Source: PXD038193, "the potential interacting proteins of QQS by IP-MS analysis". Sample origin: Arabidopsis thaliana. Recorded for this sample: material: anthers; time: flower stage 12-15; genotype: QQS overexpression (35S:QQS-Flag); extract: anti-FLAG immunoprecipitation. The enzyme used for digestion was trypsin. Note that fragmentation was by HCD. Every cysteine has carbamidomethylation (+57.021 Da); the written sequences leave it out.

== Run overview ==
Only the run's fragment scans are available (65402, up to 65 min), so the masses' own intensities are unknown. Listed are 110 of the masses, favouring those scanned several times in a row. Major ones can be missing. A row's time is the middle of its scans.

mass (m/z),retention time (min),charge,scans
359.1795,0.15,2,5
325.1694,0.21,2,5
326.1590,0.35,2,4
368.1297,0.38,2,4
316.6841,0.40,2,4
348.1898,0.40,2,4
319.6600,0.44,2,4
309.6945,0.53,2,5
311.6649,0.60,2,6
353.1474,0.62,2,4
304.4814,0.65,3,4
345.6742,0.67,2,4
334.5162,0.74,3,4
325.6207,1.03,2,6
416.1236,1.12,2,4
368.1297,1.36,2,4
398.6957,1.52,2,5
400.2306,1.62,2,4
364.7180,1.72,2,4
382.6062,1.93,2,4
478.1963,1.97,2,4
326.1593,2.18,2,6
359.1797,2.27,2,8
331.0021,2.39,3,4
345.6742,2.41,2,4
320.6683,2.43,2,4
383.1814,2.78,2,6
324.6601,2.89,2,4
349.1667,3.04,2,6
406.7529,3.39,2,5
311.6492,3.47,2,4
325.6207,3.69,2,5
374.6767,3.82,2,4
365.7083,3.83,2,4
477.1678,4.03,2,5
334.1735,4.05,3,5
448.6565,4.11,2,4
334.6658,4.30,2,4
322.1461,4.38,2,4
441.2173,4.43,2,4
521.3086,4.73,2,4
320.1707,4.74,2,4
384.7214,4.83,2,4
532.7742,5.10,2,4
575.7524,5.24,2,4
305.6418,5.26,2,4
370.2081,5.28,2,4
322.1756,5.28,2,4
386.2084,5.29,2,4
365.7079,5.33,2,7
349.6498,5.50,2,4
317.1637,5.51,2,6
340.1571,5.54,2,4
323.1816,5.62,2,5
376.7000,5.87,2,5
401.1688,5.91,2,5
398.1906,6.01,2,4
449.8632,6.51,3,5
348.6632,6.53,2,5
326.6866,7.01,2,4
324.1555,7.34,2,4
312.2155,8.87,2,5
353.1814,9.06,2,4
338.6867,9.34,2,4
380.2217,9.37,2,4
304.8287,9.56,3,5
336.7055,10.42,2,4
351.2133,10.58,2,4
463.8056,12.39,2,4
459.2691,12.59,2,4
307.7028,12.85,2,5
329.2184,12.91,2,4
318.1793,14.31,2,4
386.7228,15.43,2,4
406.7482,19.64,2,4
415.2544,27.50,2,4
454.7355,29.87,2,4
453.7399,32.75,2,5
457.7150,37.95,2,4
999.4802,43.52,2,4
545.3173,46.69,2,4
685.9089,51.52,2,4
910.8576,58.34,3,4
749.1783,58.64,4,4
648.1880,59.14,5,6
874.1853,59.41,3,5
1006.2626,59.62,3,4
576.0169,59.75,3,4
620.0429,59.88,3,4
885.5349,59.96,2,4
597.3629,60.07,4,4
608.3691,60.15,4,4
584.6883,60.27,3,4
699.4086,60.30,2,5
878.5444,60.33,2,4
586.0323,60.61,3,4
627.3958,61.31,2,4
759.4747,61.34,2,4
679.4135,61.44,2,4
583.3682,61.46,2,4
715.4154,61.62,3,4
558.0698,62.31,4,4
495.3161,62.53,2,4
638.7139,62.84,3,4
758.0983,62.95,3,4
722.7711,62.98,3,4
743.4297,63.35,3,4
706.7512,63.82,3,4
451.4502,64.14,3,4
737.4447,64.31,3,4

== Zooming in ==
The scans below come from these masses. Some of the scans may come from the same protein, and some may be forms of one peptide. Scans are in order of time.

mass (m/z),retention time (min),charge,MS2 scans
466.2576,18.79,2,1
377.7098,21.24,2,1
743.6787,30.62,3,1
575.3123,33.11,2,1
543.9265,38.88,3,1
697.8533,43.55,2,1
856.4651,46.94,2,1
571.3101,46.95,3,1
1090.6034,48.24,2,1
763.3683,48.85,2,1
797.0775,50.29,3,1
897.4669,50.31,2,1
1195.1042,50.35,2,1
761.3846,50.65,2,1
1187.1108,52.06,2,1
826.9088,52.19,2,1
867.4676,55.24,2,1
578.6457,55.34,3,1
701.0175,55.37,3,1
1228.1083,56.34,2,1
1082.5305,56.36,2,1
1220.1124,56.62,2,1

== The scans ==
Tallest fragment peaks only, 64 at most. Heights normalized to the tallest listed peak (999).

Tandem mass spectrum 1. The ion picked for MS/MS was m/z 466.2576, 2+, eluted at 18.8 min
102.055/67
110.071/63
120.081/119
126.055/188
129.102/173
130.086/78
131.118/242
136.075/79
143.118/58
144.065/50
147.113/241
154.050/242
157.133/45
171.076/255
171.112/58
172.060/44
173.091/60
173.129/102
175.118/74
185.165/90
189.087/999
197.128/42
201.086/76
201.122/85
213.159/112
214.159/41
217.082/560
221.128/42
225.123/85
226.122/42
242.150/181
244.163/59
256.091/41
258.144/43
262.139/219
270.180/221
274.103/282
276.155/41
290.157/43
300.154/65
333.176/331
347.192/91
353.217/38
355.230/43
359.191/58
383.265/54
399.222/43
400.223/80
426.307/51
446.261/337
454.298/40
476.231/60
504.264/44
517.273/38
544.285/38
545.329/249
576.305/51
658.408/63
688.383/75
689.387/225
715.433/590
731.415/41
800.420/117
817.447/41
Fragment matches:
- 102.055: imm. E
- 129.102: y1-H2O
- 130.086: y1-NH3
- 143.118: GL-CO internal
- 147.113: y1
- 171.112: GL internal
- 185.165: LV-CO internal
- 189.087: a2
- 213.159: LV internal
- 217.082: b2
- 256.091: b3-H2O
- 262.139: y2
- 270.180: GLV internal
- 274.103: b3
- 300.154: EGL internal
- 333.176: y3
- 383.265: GLVL internal
- 399.222: EGLV internal
- 446.261: y4
- 545.329: y5
- 658.408: y6
- 715.433: y7
Interpretation: SEGLVLADK
Confidence: 99%

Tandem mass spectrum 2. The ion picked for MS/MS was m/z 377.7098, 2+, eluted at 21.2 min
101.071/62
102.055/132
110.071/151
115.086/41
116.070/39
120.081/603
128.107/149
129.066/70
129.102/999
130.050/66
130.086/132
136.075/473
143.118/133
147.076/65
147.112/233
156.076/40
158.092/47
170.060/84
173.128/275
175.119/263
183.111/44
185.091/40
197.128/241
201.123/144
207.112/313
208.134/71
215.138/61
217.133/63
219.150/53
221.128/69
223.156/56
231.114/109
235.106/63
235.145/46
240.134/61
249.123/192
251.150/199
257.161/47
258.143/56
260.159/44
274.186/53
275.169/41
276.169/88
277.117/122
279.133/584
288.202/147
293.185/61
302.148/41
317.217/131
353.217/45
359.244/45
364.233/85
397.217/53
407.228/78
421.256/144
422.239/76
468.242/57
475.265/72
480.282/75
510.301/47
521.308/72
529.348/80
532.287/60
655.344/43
Fragment matches: no assignments
Interpretation: no confident match

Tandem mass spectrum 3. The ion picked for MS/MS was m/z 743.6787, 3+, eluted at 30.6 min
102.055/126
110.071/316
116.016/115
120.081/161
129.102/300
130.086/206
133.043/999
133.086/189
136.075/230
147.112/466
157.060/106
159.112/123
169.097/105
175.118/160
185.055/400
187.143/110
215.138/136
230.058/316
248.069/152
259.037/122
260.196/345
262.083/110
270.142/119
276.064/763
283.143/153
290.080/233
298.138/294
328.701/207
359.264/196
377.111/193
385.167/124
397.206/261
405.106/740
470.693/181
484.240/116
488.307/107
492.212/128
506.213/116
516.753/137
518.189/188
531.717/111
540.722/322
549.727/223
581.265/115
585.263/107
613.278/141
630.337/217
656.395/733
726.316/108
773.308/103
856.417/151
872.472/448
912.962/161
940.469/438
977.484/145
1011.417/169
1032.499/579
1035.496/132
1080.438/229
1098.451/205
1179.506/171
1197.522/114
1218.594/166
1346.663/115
Fragment matches:
- 102.055: imm. E
- 110.071: imm. H
- 129.102: y1-H2O
- 130.086: y1-NH3
- 133.043: a1
- 147.112: y1
- 169.097: PA internal
- 248.069: a2
- 260.196: y2
- 262.083: CE-CO internal
- 276.064: b2
- 290.080: CE internal
- 298.138: PAE internal
- 328.701: y6++
- 359.264: y3
- 377.111: a3
- 385.167: ESPA internal
- 397.206: PAEV internal
- 405.106: b3
- 470.693: b8++
- 488.307: y4
- 506.213: b9++
- 516.753: y9++
- 518.189: b4
- 540.722: b10-H2O++
- 549.727: b10++
- 656.395: y6
- 856.417: y16++
- 872.472: y8
- 912.962: y17++
- 977.484: y18++
- 1011.417: b9
- 1032.499: y9
- 1080.438: b10-H2O
- 1098.451: b10
- 1179.506: b11-H2O
- 1197.522: b11
- 1218.594: y11
- 1346.663: y13
Interpretation: CDELVEHGASVCESPAEVIK
Confidence: 99%

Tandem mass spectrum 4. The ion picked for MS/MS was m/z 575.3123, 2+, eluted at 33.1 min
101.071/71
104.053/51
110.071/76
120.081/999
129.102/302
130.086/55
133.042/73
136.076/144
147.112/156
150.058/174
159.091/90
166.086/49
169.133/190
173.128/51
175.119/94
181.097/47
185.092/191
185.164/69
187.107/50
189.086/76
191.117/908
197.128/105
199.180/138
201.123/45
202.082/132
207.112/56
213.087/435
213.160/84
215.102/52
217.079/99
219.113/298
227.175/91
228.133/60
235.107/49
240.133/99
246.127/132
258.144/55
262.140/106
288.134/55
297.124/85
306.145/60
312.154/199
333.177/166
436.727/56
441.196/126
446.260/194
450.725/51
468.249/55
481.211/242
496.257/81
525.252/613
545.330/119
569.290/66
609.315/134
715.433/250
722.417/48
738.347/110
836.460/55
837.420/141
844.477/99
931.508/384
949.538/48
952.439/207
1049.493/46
Relative to scan 1, the neutral mass is about 218.11 Da heavier. The peaks in common include scan 1's y1, y2, y3, y4, y5 and y7.
Fragment matches:
- 120.081: imm. F
- 129.102: y1-H2O
- 130.086: y1-NH3
- 147.112: y1
- 191.117: a2
- 219.113: b2
- 262.140: y2
- 288.134: b3-H2O
- 306.145: b3
- 333.177: y3
- 446.260: y4
- 545.330: y5
- 715.433: y7
- 844.477: y8
- 931.508: y9
Interpretation: AFSEGLVLADK
Confidence: 99%

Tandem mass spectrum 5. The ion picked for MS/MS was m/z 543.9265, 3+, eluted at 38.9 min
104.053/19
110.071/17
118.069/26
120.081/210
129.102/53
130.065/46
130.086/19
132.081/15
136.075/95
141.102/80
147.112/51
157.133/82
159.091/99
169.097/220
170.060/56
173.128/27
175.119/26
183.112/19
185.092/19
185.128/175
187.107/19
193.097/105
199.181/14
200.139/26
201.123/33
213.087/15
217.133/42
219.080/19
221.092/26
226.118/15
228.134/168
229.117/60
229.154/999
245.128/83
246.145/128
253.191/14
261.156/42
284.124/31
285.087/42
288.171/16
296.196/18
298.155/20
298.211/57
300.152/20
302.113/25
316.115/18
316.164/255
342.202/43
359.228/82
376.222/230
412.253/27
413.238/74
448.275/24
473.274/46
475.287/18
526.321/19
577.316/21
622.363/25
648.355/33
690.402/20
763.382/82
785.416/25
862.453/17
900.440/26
Fragment matches:
- 104.053: imm. M
- 129.102: y1-H2O
- 130.086: y1-NH3
- 136.075: imm. Y
- 147.112: y1
- 193.097: a2
- 221.092: b2
- 316.164: b3-H2O
- 448.275: y4
- 577.316: y5
- 648.355: y6
- 763.382: y7
- 862.453: y8
Interpretation: GYIDMSTVDAETSLK
Confidence: 99%

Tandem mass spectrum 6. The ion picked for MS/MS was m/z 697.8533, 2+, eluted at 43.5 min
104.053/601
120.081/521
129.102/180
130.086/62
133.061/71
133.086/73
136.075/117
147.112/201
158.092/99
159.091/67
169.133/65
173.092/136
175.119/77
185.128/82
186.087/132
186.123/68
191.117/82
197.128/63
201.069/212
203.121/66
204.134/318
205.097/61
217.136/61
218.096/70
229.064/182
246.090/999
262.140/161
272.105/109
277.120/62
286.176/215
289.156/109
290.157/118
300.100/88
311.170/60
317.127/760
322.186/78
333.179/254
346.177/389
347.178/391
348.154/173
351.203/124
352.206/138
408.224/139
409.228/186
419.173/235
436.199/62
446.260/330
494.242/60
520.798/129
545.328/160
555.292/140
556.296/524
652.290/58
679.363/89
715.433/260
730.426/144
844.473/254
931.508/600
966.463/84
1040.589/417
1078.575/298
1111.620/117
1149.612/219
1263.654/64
Compared with scan 4, the neutral mass is about 245.08 Da heavier. Shared peaks include that scan's y1, y2, y3, y4, y5, y7, y8 and y9.
Fragment matches:
- 104.053: imm. M
- 120.081: imm. F
- 129.102: y1-H2O
- 130.086: y1-NH3
- 147.112: y1
- 158.092: NA-CO internal
- 185.128: LA internal
- 186.087: NA internal
- 218.096: a2
- 229.064: b2-NH3
- 246.090: b2
- 262.140: y2
- 300.100: b3-NH3
- 317.127: b3
- 333.179: y3
- 446.260: y4
- 545.328: y5
- 715.433: y7
- 844.473: y8
- 931.508: y9
- 1078.575: y10
- 1149.612: y11
- 1263.654: y12
Interpretation: MNAFSEGLVLADK
Confidence: 99%

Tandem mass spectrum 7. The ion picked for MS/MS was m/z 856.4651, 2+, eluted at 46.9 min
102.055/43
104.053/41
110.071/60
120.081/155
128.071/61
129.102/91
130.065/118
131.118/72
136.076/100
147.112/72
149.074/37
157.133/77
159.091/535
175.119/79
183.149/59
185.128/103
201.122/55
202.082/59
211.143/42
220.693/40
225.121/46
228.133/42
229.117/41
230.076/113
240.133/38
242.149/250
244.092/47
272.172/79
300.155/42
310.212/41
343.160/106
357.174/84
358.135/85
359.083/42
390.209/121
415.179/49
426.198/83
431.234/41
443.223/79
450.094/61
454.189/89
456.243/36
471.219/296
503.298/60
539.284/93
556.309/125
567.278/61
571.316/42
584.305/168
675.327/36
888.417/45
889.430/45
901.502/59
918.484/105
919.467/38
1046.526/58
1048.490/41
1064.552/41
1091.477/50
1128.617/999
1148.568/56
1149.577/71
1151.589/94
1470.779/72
Fragment matches:
- 175.119: y1
- 183.149: IP-CO internal
- 201.122: IS internal
- 202.082: DN-CO internal
- 211.143: IP internal
- 225.121: b2-NH3
- 228.133: NI internal
- 230.076: DN internal
- 242.149: b2
- 244.092: QD internal
- 343.160: DNI internal
- 357.174: b3
- 358.135: QDN internal
- 390.209: y3
- 443.223: a4
- 454.189: b4-NH3
- 471.219: b4
- 503.298: y4
- 556.309: a5
- 567.278: b5-NH3
- 584.305: b5
- 918.484: y8
- 1128.617: y10
- 1470.779: y13
Interpretation: IQDNIPICAAIISQR
Confidence: 99%
Likely also present: LADDFSYADIQVEVK [z=2] - y1 147.112, b2 185.128, b3 300.155, b4 415.179, y8 901.502, y10 1151.589

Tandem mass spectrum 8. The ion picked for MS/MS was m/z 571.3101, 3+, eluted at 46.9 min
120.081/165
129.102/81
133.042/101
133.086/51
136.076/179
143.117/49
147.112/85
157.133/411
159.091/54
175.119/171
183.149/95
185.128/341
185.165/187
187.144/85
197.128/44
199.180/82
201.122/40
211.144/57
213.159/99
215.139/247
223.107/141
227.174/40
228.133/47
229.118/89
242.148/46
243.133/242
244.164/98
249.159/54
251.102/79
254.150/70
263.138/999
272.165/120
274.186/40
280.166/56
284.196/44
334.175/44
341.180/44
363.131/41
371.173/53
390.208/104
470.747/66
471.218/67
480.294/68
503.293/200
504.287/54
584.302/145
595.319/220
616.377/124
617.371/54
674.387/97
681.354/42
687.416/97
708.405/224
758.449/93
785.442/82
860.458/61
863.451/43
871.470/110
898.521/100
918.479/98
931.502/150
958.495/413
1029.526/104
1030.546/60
The same neutral mass as scan 7, in a different charge state and at about the same time. The peaks in common include that scan's b2, b4, b5, y1, y3, y4 and y8.
Fragment matches:
- 133.042: imm. C(cam)
- 175.119: y1
- 242.148: b2
- 390.208: y3
- 471.218: b4
- 503.293: y4
- 584.302: b5
- 616.377: y5
- 681.354: b6
- 687.416: y6
- 758.449: y7
- 918.479: y8
Interpretation: IQDNIPICAAIISQR
Confidence: 99%

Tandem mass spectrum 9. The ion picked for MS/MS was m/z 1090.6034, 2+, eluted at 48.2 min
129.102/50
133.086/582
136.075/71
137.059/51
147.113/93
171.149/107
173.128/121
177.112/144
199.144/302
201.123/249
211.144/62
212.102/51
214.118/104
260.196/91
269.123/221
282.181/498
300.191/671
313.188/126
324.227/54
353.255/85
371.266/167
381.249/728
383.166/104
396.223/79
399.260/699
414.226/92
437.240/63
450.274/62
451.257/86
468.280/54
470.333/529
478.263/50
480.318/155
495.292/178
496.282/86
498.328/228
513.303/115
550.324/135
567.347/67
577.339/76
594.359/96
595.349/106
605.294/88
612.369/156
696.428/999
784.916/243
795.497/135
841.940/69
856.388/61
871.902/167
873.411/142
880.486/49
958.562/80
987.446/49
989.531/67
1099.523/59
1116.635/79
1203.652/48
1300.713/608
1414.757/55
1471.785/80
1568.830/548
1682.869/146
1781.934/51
Fragment matches:
- 129.102: y1-H2O
- 136.075: imm. Y
- 147.113: y1
- 171.149: a2
- 173.128: VT-CO internal
- 199.144: b2
- 201.123: VT internal
- 211.144: PL internal
- 212.102: NP internal
- 214.118: VN internal
- 260.196: y2
- 269.123: NPG internal
- 282.181: b3-H2O
- 300.191: b3
- 313.188: VVN internal
- 324.227: PLL internal
- 371.266: a4
- 381.249: b4-H2O
- 383.166: NPGN internal
- 399.260: b4
- 437.240: PEPL internal
- 470.333: y4
- 480.318: b5-H2O
- 498.328: b5
- 550.324: PEPLL internal
- 594.359: b6-H2O
- 595.349: b6-NH3
- 605.294: PSGTYV internal
- 612.369: b6
- 696.428: y6
- 784.916: y15++
- 795.497: y7
- 841.940: y16++
- 880.486: b9
- 958.562: y8
- 1116.635: y10
- 1203.652: y11
- 1300.713: y12
- 1414.757: y13
- 1471.785: y14
- 1568.830: y15
- 1682.869: y16
- 1781.934: y17
Interpretation: VVTVVNPGNPSGTYVPEPLLK
Confidence: 99%

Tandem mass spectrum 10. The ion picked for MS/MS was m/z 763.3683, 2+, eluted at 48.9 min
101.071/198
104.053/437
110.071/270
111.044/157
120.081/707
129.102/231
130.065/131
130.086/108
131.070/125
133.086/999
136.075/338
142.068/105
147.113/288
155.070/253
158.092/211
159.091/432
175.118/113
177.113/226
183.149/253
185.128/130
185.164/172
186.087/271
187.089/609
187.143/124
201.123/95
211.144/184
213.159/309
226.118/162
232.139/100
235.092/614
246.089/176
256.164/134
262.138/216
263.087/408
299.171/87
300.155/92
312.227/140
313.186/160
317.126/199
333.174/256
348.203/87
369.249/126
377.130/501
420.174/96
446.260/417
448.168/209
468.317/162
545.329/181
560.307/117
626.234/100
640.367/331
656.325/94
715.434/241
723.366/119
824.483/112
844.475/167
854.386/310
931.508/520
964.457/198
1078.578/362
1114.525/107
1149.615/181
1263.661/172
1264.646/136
Relative to scan 6, the neutral mass is about 131.03 Da heavier. Shared peaks include scan 6's y4, y5, y7, y8, y9, y10, y11 and y12. Shifted by that mass: scan 6's b2 to 377.130 (b3 here), b3 to 448.168 (b4 here).
Fragment matches:
- 104.053: imm. M
- 120.081: imm. F
- 129.102: y1-H2O
- 130.086: y1-NH3
- 147.113: y1
- 235.092: a2
- 262.138: y2
- 263.087: b2
- 300.155: EGL internal
- 317.126: MNA internal
- 333.174: y3
- 377.130: b3
- 420.174: a4
- 446.260: y4
- 448.168: b4
- 545.329: y5
- 715.434: y7
- 844.475: y8
- 931.508: y9
- 1078.578: y10
- 1149.615: y11
- 1263.661: y12
Interpretation: MMNAFSEGLVLADK
Confidence: 90%

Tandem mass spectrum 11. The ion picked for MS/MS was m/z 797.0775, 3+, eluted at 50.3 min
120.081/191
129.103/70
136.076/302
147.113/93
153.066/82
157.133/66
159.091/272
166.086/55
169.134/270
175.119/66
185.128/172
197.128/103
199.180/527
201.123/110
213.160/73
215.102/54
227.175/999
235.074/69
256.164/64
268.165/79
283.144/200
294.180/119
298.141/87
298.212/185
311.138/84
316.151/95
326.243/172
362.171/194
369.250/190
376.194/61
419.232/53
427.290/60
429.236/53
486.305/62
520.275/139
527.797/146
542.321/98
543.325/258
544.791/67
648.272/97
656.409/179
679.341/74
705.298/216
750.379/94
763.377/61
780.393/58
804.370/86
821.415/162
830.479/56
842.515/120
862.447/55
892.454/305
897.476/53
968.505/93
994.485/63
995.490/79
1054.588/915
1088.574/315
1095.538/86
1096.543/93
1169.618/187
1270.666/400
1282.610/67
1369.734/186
Fragment matches:
- 120.081: imm. F
- 129.103: y1-H2O
- 147.113: y1
- 157.133: a2
- 185.128: b2
- 256.164: ALA internal
- 268.165: PVA internal
- 294.180: y2
- 298.212: b3
- 369.250: b4
- 544.791: y11++
- 679.341: y6
- 750.379: y7
- 821.415: y8
- 892.454: y9
- 897.476: b9
- 968.505: b10
- 1088.574: y11
Interpretation: LALALGDENAVSM[Oxidation]PVAAAANEAFK
Confidence: 99%

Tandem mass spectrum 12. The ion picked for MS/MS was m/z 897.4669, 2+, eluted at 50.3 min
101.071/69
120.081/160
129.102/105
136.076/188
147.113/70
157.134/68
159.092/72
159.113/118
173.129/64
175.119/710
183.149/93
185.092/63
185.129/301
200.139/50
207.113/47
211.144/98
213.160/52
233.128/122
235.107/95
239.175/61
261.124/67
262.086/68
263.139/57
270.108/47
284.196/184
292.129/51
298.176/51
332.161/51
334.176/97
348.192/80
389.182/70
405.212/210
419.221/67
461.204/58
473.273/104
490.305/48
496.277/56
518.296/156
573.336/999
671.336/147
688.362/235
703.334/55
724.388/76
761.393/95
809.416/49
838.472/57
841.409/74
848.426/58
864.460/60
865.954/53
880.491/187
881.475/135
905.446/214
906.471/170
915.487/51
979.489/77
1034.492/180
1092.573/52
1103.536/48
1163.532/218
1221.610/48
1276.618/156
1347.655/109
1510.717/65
Fragment matches:
- 136.076: imm. Y
- 157.134: a2
- 159.092: imm. W
- 175.119: y1
- 185.129: b2
- 284.196: b3
- 334.176: AVY internal
- 348.192: YAL internal
- 405.212: y3
- 490.305: a5
- 518.296: b5
- 761.393: y6
- 848.426: y7
- 905.446: y8
- 1034.492: y9
- 1163.532: y10
- 1276.618: b12
- 1347.655: y12
- 1510.717: y13
Interpretation: LAVYALEEGSGWITER
Confidence: 90%

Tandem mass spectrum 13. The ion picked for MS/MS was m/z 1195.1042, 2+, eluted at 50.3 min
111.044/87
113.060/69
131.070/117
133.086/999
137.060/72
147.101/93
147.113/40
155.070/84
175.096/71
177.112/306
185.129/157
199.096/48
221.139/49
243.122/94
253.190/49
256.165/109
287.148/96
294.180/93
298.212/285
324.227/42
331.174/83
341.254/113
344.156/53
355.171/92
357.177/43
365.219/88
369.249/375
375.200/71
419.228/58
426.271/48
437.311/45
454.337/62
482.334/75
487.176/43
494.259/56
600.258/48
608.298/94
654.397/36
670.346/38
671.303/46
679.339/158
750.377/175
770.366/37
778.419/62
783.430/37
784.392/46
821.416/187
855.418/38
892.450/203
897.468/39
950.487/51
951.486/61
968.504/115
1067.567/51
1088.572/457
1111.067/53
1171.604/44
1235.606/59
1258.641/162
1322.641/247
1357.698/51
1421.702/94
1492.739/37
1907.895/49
The same neutral mass as scan 11, in a different charge state and at about the same time. The peaks in common include scan 11's b10, y1, y2, y6, y7, y8, y9 and y11.
Fragment matches:
- 147.113: y1
- 185.129: b2
- 256.165: ALA internal
- 294.180: y2
- 298.212: b3
- 341.254: a4
- 357.177: ALGD internal
- 365.219: y3
- 369.249: b4
- 454.337: a5
- 482.334: b5
- 494.259: y4
- 608.298: y5
- 679.339: y6
- 750.377: y7
- 783.430: b8
- 821.416: y8
- 892.450: y9
- 897.468: b9
- 950.487: b10-H2O
- 951.486: b10-NH3
- 968.504: b10
- 1067.567: b11
- 1088.572: y11
- 1171.604: y12-CH4SO
- 1235.606: y12
- 1258.641: y13-CH4SO
- 1322.641: y13
- 1421.702: y14
- 1492.739: y15
- 1907.895: y19
Interpretation: LALALGDENAVSM[Oxidation]PVAAAANEAFK
Confidence: 99%

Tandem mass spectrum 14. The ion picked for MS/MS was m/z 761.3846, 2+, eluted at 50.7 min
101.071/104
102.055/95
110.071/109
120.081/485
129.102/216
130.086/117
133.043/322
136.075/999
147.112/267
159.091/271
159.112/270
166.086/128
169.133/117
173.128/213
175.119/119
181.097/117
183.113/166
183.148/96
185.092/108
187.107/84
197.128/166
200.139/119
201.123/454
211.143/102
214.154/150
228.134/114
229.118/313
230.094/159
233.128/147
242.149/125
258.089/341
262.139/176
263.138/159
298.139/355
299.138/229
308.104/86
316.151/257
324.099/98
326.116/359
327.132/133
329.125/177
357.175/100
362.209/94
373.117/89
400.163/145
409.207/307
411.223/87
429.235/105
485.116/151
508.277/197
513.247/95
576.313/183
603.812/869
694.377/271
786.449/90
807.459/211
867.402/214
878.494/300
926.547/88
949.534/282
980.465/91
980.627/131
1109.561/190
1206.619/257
Fragment matches:
- 120.081: imm. F
- 129.102: y1-H2O
- 130.086: y1-NH3
- 133.043: imm. C(cam)
- 147.112: y1
- 159.112: SV-CO internal
- 173.128: a2
- 183.113: b2-H2O
- 187.107: SV internal
- 201.123: b2
- 230.094: PC-CO internal
- 258.089: PC internal
- 262.139: y2
- 298.139: b3-H2O
- 316.151: b3
- 329.125: PCA internal
- 373.117: DPC internal
- 400.163: PCAA internal
- 409.207: y3
- 508.277: y4
- 513.247: PCAAL internal
- 603.812: y11++
- 694.377: y6
- 807.459: y7
- 878.494: y8
- 949.534: y9
- 1109.561: y10
- 1206.619: y11
Interpretation: LSDPCAALSVVFDK
Confidence: 99%

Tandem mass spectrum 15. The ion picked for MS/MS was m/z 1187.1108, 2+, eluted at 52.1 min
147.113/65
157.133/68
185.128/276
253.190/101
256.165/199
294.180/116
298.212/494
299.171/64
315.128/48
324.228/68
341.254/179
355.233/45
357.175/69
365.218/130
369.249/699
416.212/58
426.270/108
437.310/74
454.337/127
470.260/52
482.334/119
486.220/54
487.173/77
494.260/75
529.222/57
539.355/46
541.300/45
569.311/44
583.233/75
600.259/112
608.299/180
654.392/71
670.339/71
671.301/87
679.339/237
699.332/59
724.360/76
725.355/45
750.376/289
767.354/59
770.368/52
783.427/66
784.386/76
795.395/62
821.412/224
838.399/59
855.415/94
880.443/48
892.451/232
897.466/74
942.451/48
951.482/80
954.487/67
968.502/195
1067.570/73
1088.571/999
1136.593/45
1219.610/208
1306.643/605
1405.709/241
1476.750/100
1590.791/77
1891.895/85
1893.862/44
Against scan 13, the neutral mass is about 15.99 Da lighter. Shared peaks include that scan's y3, y4, y5, y6, y7, y8, y9 and y11. Shifted by that mass: scan 13's y12 to 1219.610, y13 to 1306.643, y14 to 1405.709, y15 to 1476.750, y19 to 1891.895.
Fragment matches:
- 147.113: y1
- 157.133: a2
- 185.128: b2
- 256.165: ALA internal
- 294.180: y2
- 298.212: b3
- 315.128: ENA internal
- 341.254: a4
- 355.233: LALG internal
- 357.175: ALGD internal
- 365.218: y3
- 369.249: b4
- 454.337: a5
- 482.334: b5
- 494.260: y4
- 539.355: b6
- 608.299: y5
- 679.339: y6
- 750.376: y7
- 783.427: b8
- 821.412: y8
- 880.443: b9-NH3
- 892.451: y9
- 897.466: b9
- 951.482: b10-NH3
- 968.502: b10
- 1067.570: b11
- 1088.571: y11
- 1136.593: b12-H2O
- 1219.610: y12
- 1306.643: y13
- 1405.709: y14
- 1476.750: y15
- 1590.791: y16
- 1891.895: y19
Interpretation: LALALGDENAVSMPVAAAANEAFK
Confidence: 99%

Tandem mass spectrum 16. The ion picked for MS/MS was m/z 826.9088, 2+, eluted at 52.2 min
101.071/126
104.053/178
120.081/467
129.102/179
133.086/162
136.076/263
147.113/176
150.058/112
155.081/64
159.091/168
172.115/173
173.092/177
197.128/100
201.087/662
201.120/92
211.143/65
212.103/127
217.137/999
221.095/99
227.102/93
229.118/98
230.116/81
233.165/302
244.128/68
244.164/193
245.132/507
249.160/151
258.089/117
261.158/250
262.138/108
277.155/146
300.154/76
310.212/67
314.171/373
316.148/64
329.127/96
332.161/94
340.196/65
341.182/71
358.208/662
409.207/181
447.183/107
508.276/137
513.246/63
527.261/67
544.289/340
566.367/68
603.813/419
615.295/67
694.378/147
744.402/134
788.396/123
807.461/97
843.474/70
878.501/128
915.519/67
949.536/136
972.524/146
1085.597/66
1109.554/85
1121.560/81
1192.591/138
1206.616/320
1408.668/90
Relative to scan 14, the neutral mass is about 131.05 Da heavier. The peaks in common include scan 14's y4, y6, y7, y8, y9, y10, y11 and y11++.
Fragment matches:
- 104.053: imm. M
- 120.081: imm. F
- 129.102: y1-H2O
- 147.113: y1
- 217.137: a2
- 244.128: y2-H2O
- 245.132: b2
- 262.138: y2
- 316.148: LSD internal
- 329.127: PCA internal
- 332.161: b3
- 409.207: y3
- 447.183: b4
- 508.276: y4
- 513.246: PCAAL internal
- 603.813: y11++
- 694.378: y6
- 807.461: y7
- 878.501: y8
- 949.536: y9
- 1109.554: y10
- 1206.616: y11
- 1408.668: y13
Interpretation: MLSDPCAALSVVFDK
Confidence: 99%

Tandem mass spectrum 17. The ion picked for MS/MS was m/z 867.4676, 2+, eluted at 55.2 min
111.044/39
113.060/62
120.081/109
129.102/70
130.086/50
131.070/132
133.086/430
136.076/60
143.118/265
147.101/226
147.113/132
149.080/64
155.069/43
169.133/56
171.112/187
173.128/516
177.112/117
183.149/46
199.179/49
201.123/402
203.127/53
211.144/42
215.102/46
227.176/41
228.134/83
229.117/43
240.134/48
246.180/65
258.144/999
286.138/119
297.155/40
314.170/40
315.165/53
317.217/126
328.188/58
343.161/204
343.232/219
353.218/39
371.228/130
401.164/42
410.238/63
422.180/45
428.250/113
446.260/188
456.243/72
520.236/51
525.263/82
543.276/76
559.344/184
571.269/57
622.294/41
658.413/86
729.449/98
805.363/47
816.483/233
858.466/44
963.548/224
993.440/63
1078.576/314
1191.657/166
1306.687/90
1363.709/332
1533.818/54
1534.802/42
Fragment matches:
- 120.081: imm. F
- 129.102: y1-H2O
- 130.086: y1-NH3
- 143.118: LG-CO internal
- 147.113: y1
- 171.112: LG internal
- 173.128: a2
- 201.123: b2
- 228.134: GLG internal
- 229.117: DL internal
- 240.134: b3-H2O
- 246.180: y2
- 258.144: b3
- 286.138: LGD internal
- 314.170: IEA internal
- 317.217: y3
- 343.161: GLGD internal
- 343.232: a4
- 353.218: b4-H2O
- 371.228: b4
- 401.164: GDLD internal
- 410.238: b5-H2O
- 428.250: b5
- 446.260: y4
- 525.263: b6-H2O
- 543.276: b6
- 559.344: y5
- 658.413: y6
- 729.449: y7
- 816.483: y8
- 858.466: prec-H2O++
- 963.548: y9
- 1078.576: y10
- 1191.657: y11
- 1306.687: y12
- 1363.709: y13
- 1533.818: y15
Interpretation: SLGLGDLDFSAVIEAVK
Confidence: 99%

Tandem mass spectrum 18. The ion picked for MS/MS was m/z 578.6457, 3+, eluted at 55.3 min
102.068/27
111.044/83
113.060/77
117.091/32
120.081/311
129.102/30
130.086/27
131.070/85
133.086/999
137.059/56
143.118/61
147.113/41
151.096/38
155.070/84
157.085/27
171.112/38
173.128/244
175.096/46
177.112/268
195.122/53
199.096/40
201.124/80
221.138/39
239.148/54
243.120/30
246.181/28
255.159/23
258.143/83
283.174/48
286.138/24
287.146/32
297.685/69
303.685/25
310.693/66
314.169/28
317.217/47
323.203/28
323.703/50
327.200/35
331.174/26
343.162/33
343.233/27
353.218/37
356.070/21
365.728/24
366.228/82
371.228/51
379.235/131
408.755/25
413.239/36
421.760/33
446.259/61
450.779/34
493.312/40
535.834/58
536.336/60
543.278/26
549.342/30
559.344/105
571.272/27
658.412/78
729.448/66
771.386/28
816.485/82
The same neutral mass as scan 17, at another charge and at about the same time. Shared peaks include that scan's y1, y2, y3, y4, y5, y6, y7 and y8.
Fragment matches:
- 120.081: imm. F
- 129.102: y1-H2O
- 130.086: y1-NH3
- 147.113: y1
- 173.128: a2
- 201.124: b2
- 246.181: y2
- 258.143: b3
- 286.138: LGD internal
- 314.169: IEA internal
- 317.217: y3
- 343.162: GLGD internal
- 343.233: a4
- 353.218: b4-H2O
- 371.228: b4
- 413.239: AVIE internal
- 446.259: y4
- 543.278: b6
- 559.344: y5
- 658.412: y6
- 729.448: y7
- 771.386: b8
- 816.485: y8
Interpretation: SLGLGDLDFSAVIEAVK
Confidence: 90%

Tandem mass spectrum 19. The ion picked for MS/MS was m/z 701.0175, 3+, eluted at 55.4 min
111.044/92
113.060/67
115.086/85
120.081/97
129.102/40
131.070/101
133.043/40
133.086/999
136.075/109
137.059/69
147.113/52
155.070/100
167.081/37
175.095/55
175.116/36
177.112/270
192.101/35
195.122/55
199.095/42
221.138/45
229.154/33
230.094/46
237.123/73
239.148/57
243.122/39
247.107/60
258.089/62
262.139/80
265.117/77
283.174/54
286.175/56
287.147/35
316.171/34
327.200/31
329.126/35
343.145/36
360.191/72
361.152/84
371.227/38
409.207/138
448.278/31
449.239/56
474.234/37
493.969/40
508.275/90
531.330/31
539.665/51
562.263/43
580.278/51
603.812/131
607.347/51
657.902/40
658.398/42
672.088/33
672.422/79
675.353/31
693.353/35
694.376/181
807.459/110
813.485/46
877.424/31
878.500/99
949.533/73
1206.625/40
Against scan 16, the neutral mass is about 448.23 Da heavier. The peaks in common include scan 16's y3, y4, y6, y7, y8, y9, y11 and y11++.
Fragment matches:
- 120.081: imm. F
- 129.102: y1-H2O
- 133.043: imm. C(cam)
- 136.075: imm. Y
- 147.113: y1
- 237.123: a2
- 247.107: b2-H2O
- 262.139: y2
- 265.117: b2
- 286.175: TIA internal
- 316.171: IAM internal
- 329.126: PCA internal
- 360.191: b3-H2O
- 371.227: ALSV internal
- 409.207: y3
- 449.239: b4
- 508.275: y4
- 562.263: b5-H2O
- 580.278: b5
- 603.812: y11++
- 607.347: y5
- 675.353: b6-H2O
- 694.376: y6
- 807.459: y7
- 878.500: y8
- 949.533: y9
- 1206.625: y11
Interpretation: YTIAMLSDPCAALSVVFDK
Confidence: 99%

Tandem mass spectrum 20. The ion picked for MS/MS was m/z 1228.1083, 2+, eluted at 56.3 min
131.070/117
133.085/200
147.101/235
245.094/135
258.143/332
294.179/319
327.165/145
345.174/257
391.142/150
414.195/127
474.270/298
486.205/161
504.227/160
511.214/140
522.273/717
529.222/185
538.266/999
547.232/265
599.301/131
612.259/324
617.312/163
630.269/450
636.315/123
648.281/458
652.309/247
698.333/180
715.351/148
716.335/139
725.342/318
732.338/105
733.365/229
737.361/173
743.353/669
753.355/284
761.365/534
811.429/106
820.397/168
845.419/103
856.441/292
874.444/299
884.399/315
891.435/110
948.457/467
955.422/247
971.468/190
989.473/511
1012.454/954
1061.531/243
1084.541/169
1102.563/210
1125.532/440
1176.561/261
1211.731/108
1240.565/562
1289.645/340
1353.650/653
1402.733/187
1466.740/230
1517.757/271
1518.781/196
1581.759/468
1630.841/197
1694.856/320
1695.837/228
Fragment matches:
- 245.094: PM[Oxidation] internal
- 258.143: b3
- 294.179: y2
- 327.165: b4-H2O
- 345.174: b4
- 391.142: SSDT internal
- 414.195: b5-H2O
- 474.270: y4-CH4SO
- 529.222: b6-H2O
- 538.266: y4
- 547.232: b6
- 630.269: b7-H2O
- 648.281: b7
- 652.309: y5
- 733.365: a8
- 743.353: b8-H2O
- 753.355: y6
- 761.365: b8
- 820.397: y7-CH4SO
- 856.441: b9-H2O
- 874.444: b9
- 884.399: y7
- 891.435: y8-CH4SO
- 948.457: y9-CH4SO
- 971.468: b10-H2O
- 989.473: b10
- 1012.454: y9
- 1084.541: b11-H2O
- 1102.563: b11
- 1125.532: y10
- 1176.561: y11-CH4SO
- 1240.565: y11
- 1289.645: y12-CH4SO
- 1353.650: y12
- 1402.733: y13-CH4SO
- 1466.740: y13
- 1517.757: y14-CH4SO
- 1581.759: y14
- 1630.841: y15-CH4SO
- 1694.856: y15
Interpretation: SGLSSDTLLDILDLGAMTNPM[Oxidation]FK
Confidence: 55%
Lower-ranked matches: SGLSSDTLLDILDLGAM[Oxidation]TNPMFK (45%)
Positional isomers that this scan does not fully resolve.

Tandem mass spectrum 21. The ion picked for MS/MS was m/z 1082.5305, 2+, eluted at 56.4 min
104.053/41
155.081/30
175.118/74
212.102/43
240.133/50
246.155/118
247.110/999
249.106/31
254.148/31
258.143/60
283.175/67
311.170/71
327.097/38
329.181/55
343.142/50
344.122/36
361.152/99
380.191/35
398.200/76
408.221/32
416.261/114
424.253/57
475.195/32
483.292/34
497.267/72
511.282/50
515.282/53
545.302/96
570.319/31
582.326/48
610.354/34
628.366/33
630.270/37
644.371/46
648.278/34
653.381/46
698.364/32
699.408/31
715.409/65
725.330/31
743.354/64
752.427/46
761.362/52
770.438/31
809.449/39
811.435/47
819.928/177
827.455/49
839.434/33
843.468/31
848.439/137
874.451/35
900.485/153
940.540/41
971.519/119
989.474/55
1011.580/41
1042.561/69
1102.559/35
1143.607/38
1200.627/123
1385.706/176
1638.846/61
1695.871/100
Fragment matches:
- 104.053: imm. M
- 240.133: b3-H2O
- 247.110: y2
- 258.143: b3
- 343.142: y3-H2O
- 344.122: y3-NH3
- 361.152: y3
- 630.270: b7-H2O
- 648.278: b7
- 743.354: b8-H2O
- 761.362: b8
- 874.451: b9
- 989.474: b10
- 1102.559: b11
Interpretation: SGLSSDTLLDILDLGAMTNPM
Confidence: 90%

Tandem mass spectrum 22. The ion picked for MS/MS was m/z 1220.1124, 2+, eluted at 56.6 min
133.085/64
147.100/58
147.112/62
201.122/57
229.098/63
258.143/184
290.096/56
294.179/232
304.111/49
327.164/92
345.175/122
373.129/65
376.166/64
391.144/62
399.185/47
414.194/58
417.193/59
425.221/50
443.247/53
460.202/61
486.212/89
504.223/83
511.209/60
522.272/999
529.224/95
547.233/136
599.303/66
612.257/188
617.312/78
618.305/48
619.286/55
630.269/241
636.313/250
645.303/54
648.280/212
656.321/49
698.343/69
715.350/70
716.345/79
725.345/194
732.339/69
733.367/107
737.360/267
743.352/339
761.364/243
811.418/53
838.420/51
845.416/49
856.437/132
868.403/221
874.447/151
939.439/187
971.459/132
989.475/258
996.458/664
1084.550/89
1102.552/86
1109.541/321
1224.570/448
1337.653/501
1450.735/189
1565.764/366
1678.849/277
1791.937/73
Relative to scan 21, this peptide measures about 275.16 Da heavier. Shared peaks include scan 21's b3, b7, b8, b9, b10 and b11. Moved by the same mass: scan 21's y2 to 522.272 (y4 here), y3 to 636.313 (y5 here).
Fragment matches:
- 147.112: y1
- 201.122: LS internal
- 229.098: PM internal
- 258.143: b3
- 290.096: SSD internal
- 294.179: y2
- 304.111: SDT internal
- 327.164: b4-H2O
- 345.175: b4
- 376.166: PMF internal
- 391.144: SSDT internal
- 414.194: b5-H2O
- 417.193: SDTL internal
- 425.221: y3
- 443.247: DTLL internal
- 522.272: y4
- 529.224: b6-H2O
- 547.233: b6
- 619.286: y5-NH3
- 630.269: b7-H2O
- 636.313: y5
- 648.280: b7
- 733.367: a8
- 737.360: y6
- 743.352: b8-H2O
- 761.364: b8
- 856.437: b9-H2O
- 868.403: y7
- 874.447: b9
- 939.439: y8
- 971.459: b10-H2O
- 989.475: b10
- 996.458: y9
- 1084.550: b11-H2O
- 1102.552: b11
- 1109.541: y10
- 1224.570: y11
- 1337.653: y12
- 1450.735: y13
- 1565.764: y14
- 1678.849: y15
- 1791.937: y16
Interpretation: SGLSSDTLLDILDLGAMTNPMFK
Confidence: 99%

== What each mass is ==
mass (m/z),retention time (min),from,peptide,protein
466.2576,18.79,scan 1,SEGLVLADK,GLYR1
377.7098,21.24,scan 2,unassigned,-
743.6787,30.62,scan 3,CDELVEHGASVCESPAEVIK,GLYR1
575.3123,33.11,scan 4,AFSEGLVLADK,GLYR1
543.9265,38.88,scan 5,GYIDMSTVDAETSLK,GLYR1
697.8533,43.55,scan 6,MNAFSEGLVLADK,GLYR1
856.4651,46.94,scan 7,IQDNIPICAAIISQR,ISS1
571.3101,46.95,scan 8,IQDNIPICAAIISQR,ISS1
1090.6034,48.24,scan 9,VVTVVNPGNPSGTYVPEPLLK,ISS1
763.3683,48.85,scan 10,MMNAFSEGLVLADK,GLYR1
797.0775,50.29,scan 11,LALALGDENAVSM[Oxidation]PVAAAANEAFK,GLYR1
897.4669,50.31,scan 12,LAVYALEEGSGWITER,ISS1
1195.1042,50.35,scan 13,LALALGDENAVSM[Oxidation]PVAAAANEAFK,GLYR1
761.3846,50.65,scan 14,LSDPCAALSVVFDK,GLYR1
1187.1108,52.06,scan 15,LALALGDENAVSMPVAAAANEAFK,GLYR1
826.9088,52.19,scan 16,MLSDPCAALSVVFDK,GLYR1
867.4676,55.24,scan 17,SLGLGDLDFSAVIEAVK,GLYR1
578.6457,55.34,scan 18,SLGLGDLDFSAVIEAVK,GLYR1
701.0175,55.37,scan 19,YTIAMLSDPCAALSVVFDK,GLYR1
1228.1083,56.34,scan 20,SGLSSDTLLDILDLGAMTNPM[Oxidation]FK (site uncertain),GLYR1
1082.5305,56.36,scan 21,SGLSSDTLLDILDLGAMTNPM,GLYR1
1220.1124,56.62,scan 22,SGLSSDTLLDILDLGAMTNPMFK,GLYR1

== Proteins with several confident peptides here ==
- Scans 1, 3, 4, 5, 6, 10, 11, 13, 14, 15, 16, 17, 18, 19, 20, 21 and 22: 13 peptides of Glyoxylate/succinic semialdehyde reductase 1 (GLYR1, Q9LSV0). These scans cover residues 36-55, 59-77, 89-103, 180-216, 242-265 and 269-285 of its 289 residues.
- Scans 7, 8, 9 and 12: 3 peptides of Aromatic aminotransferase ISS1 (ISS1, Q9C969). These scans cover residues 168-188 and 261-291 of its 394 residues.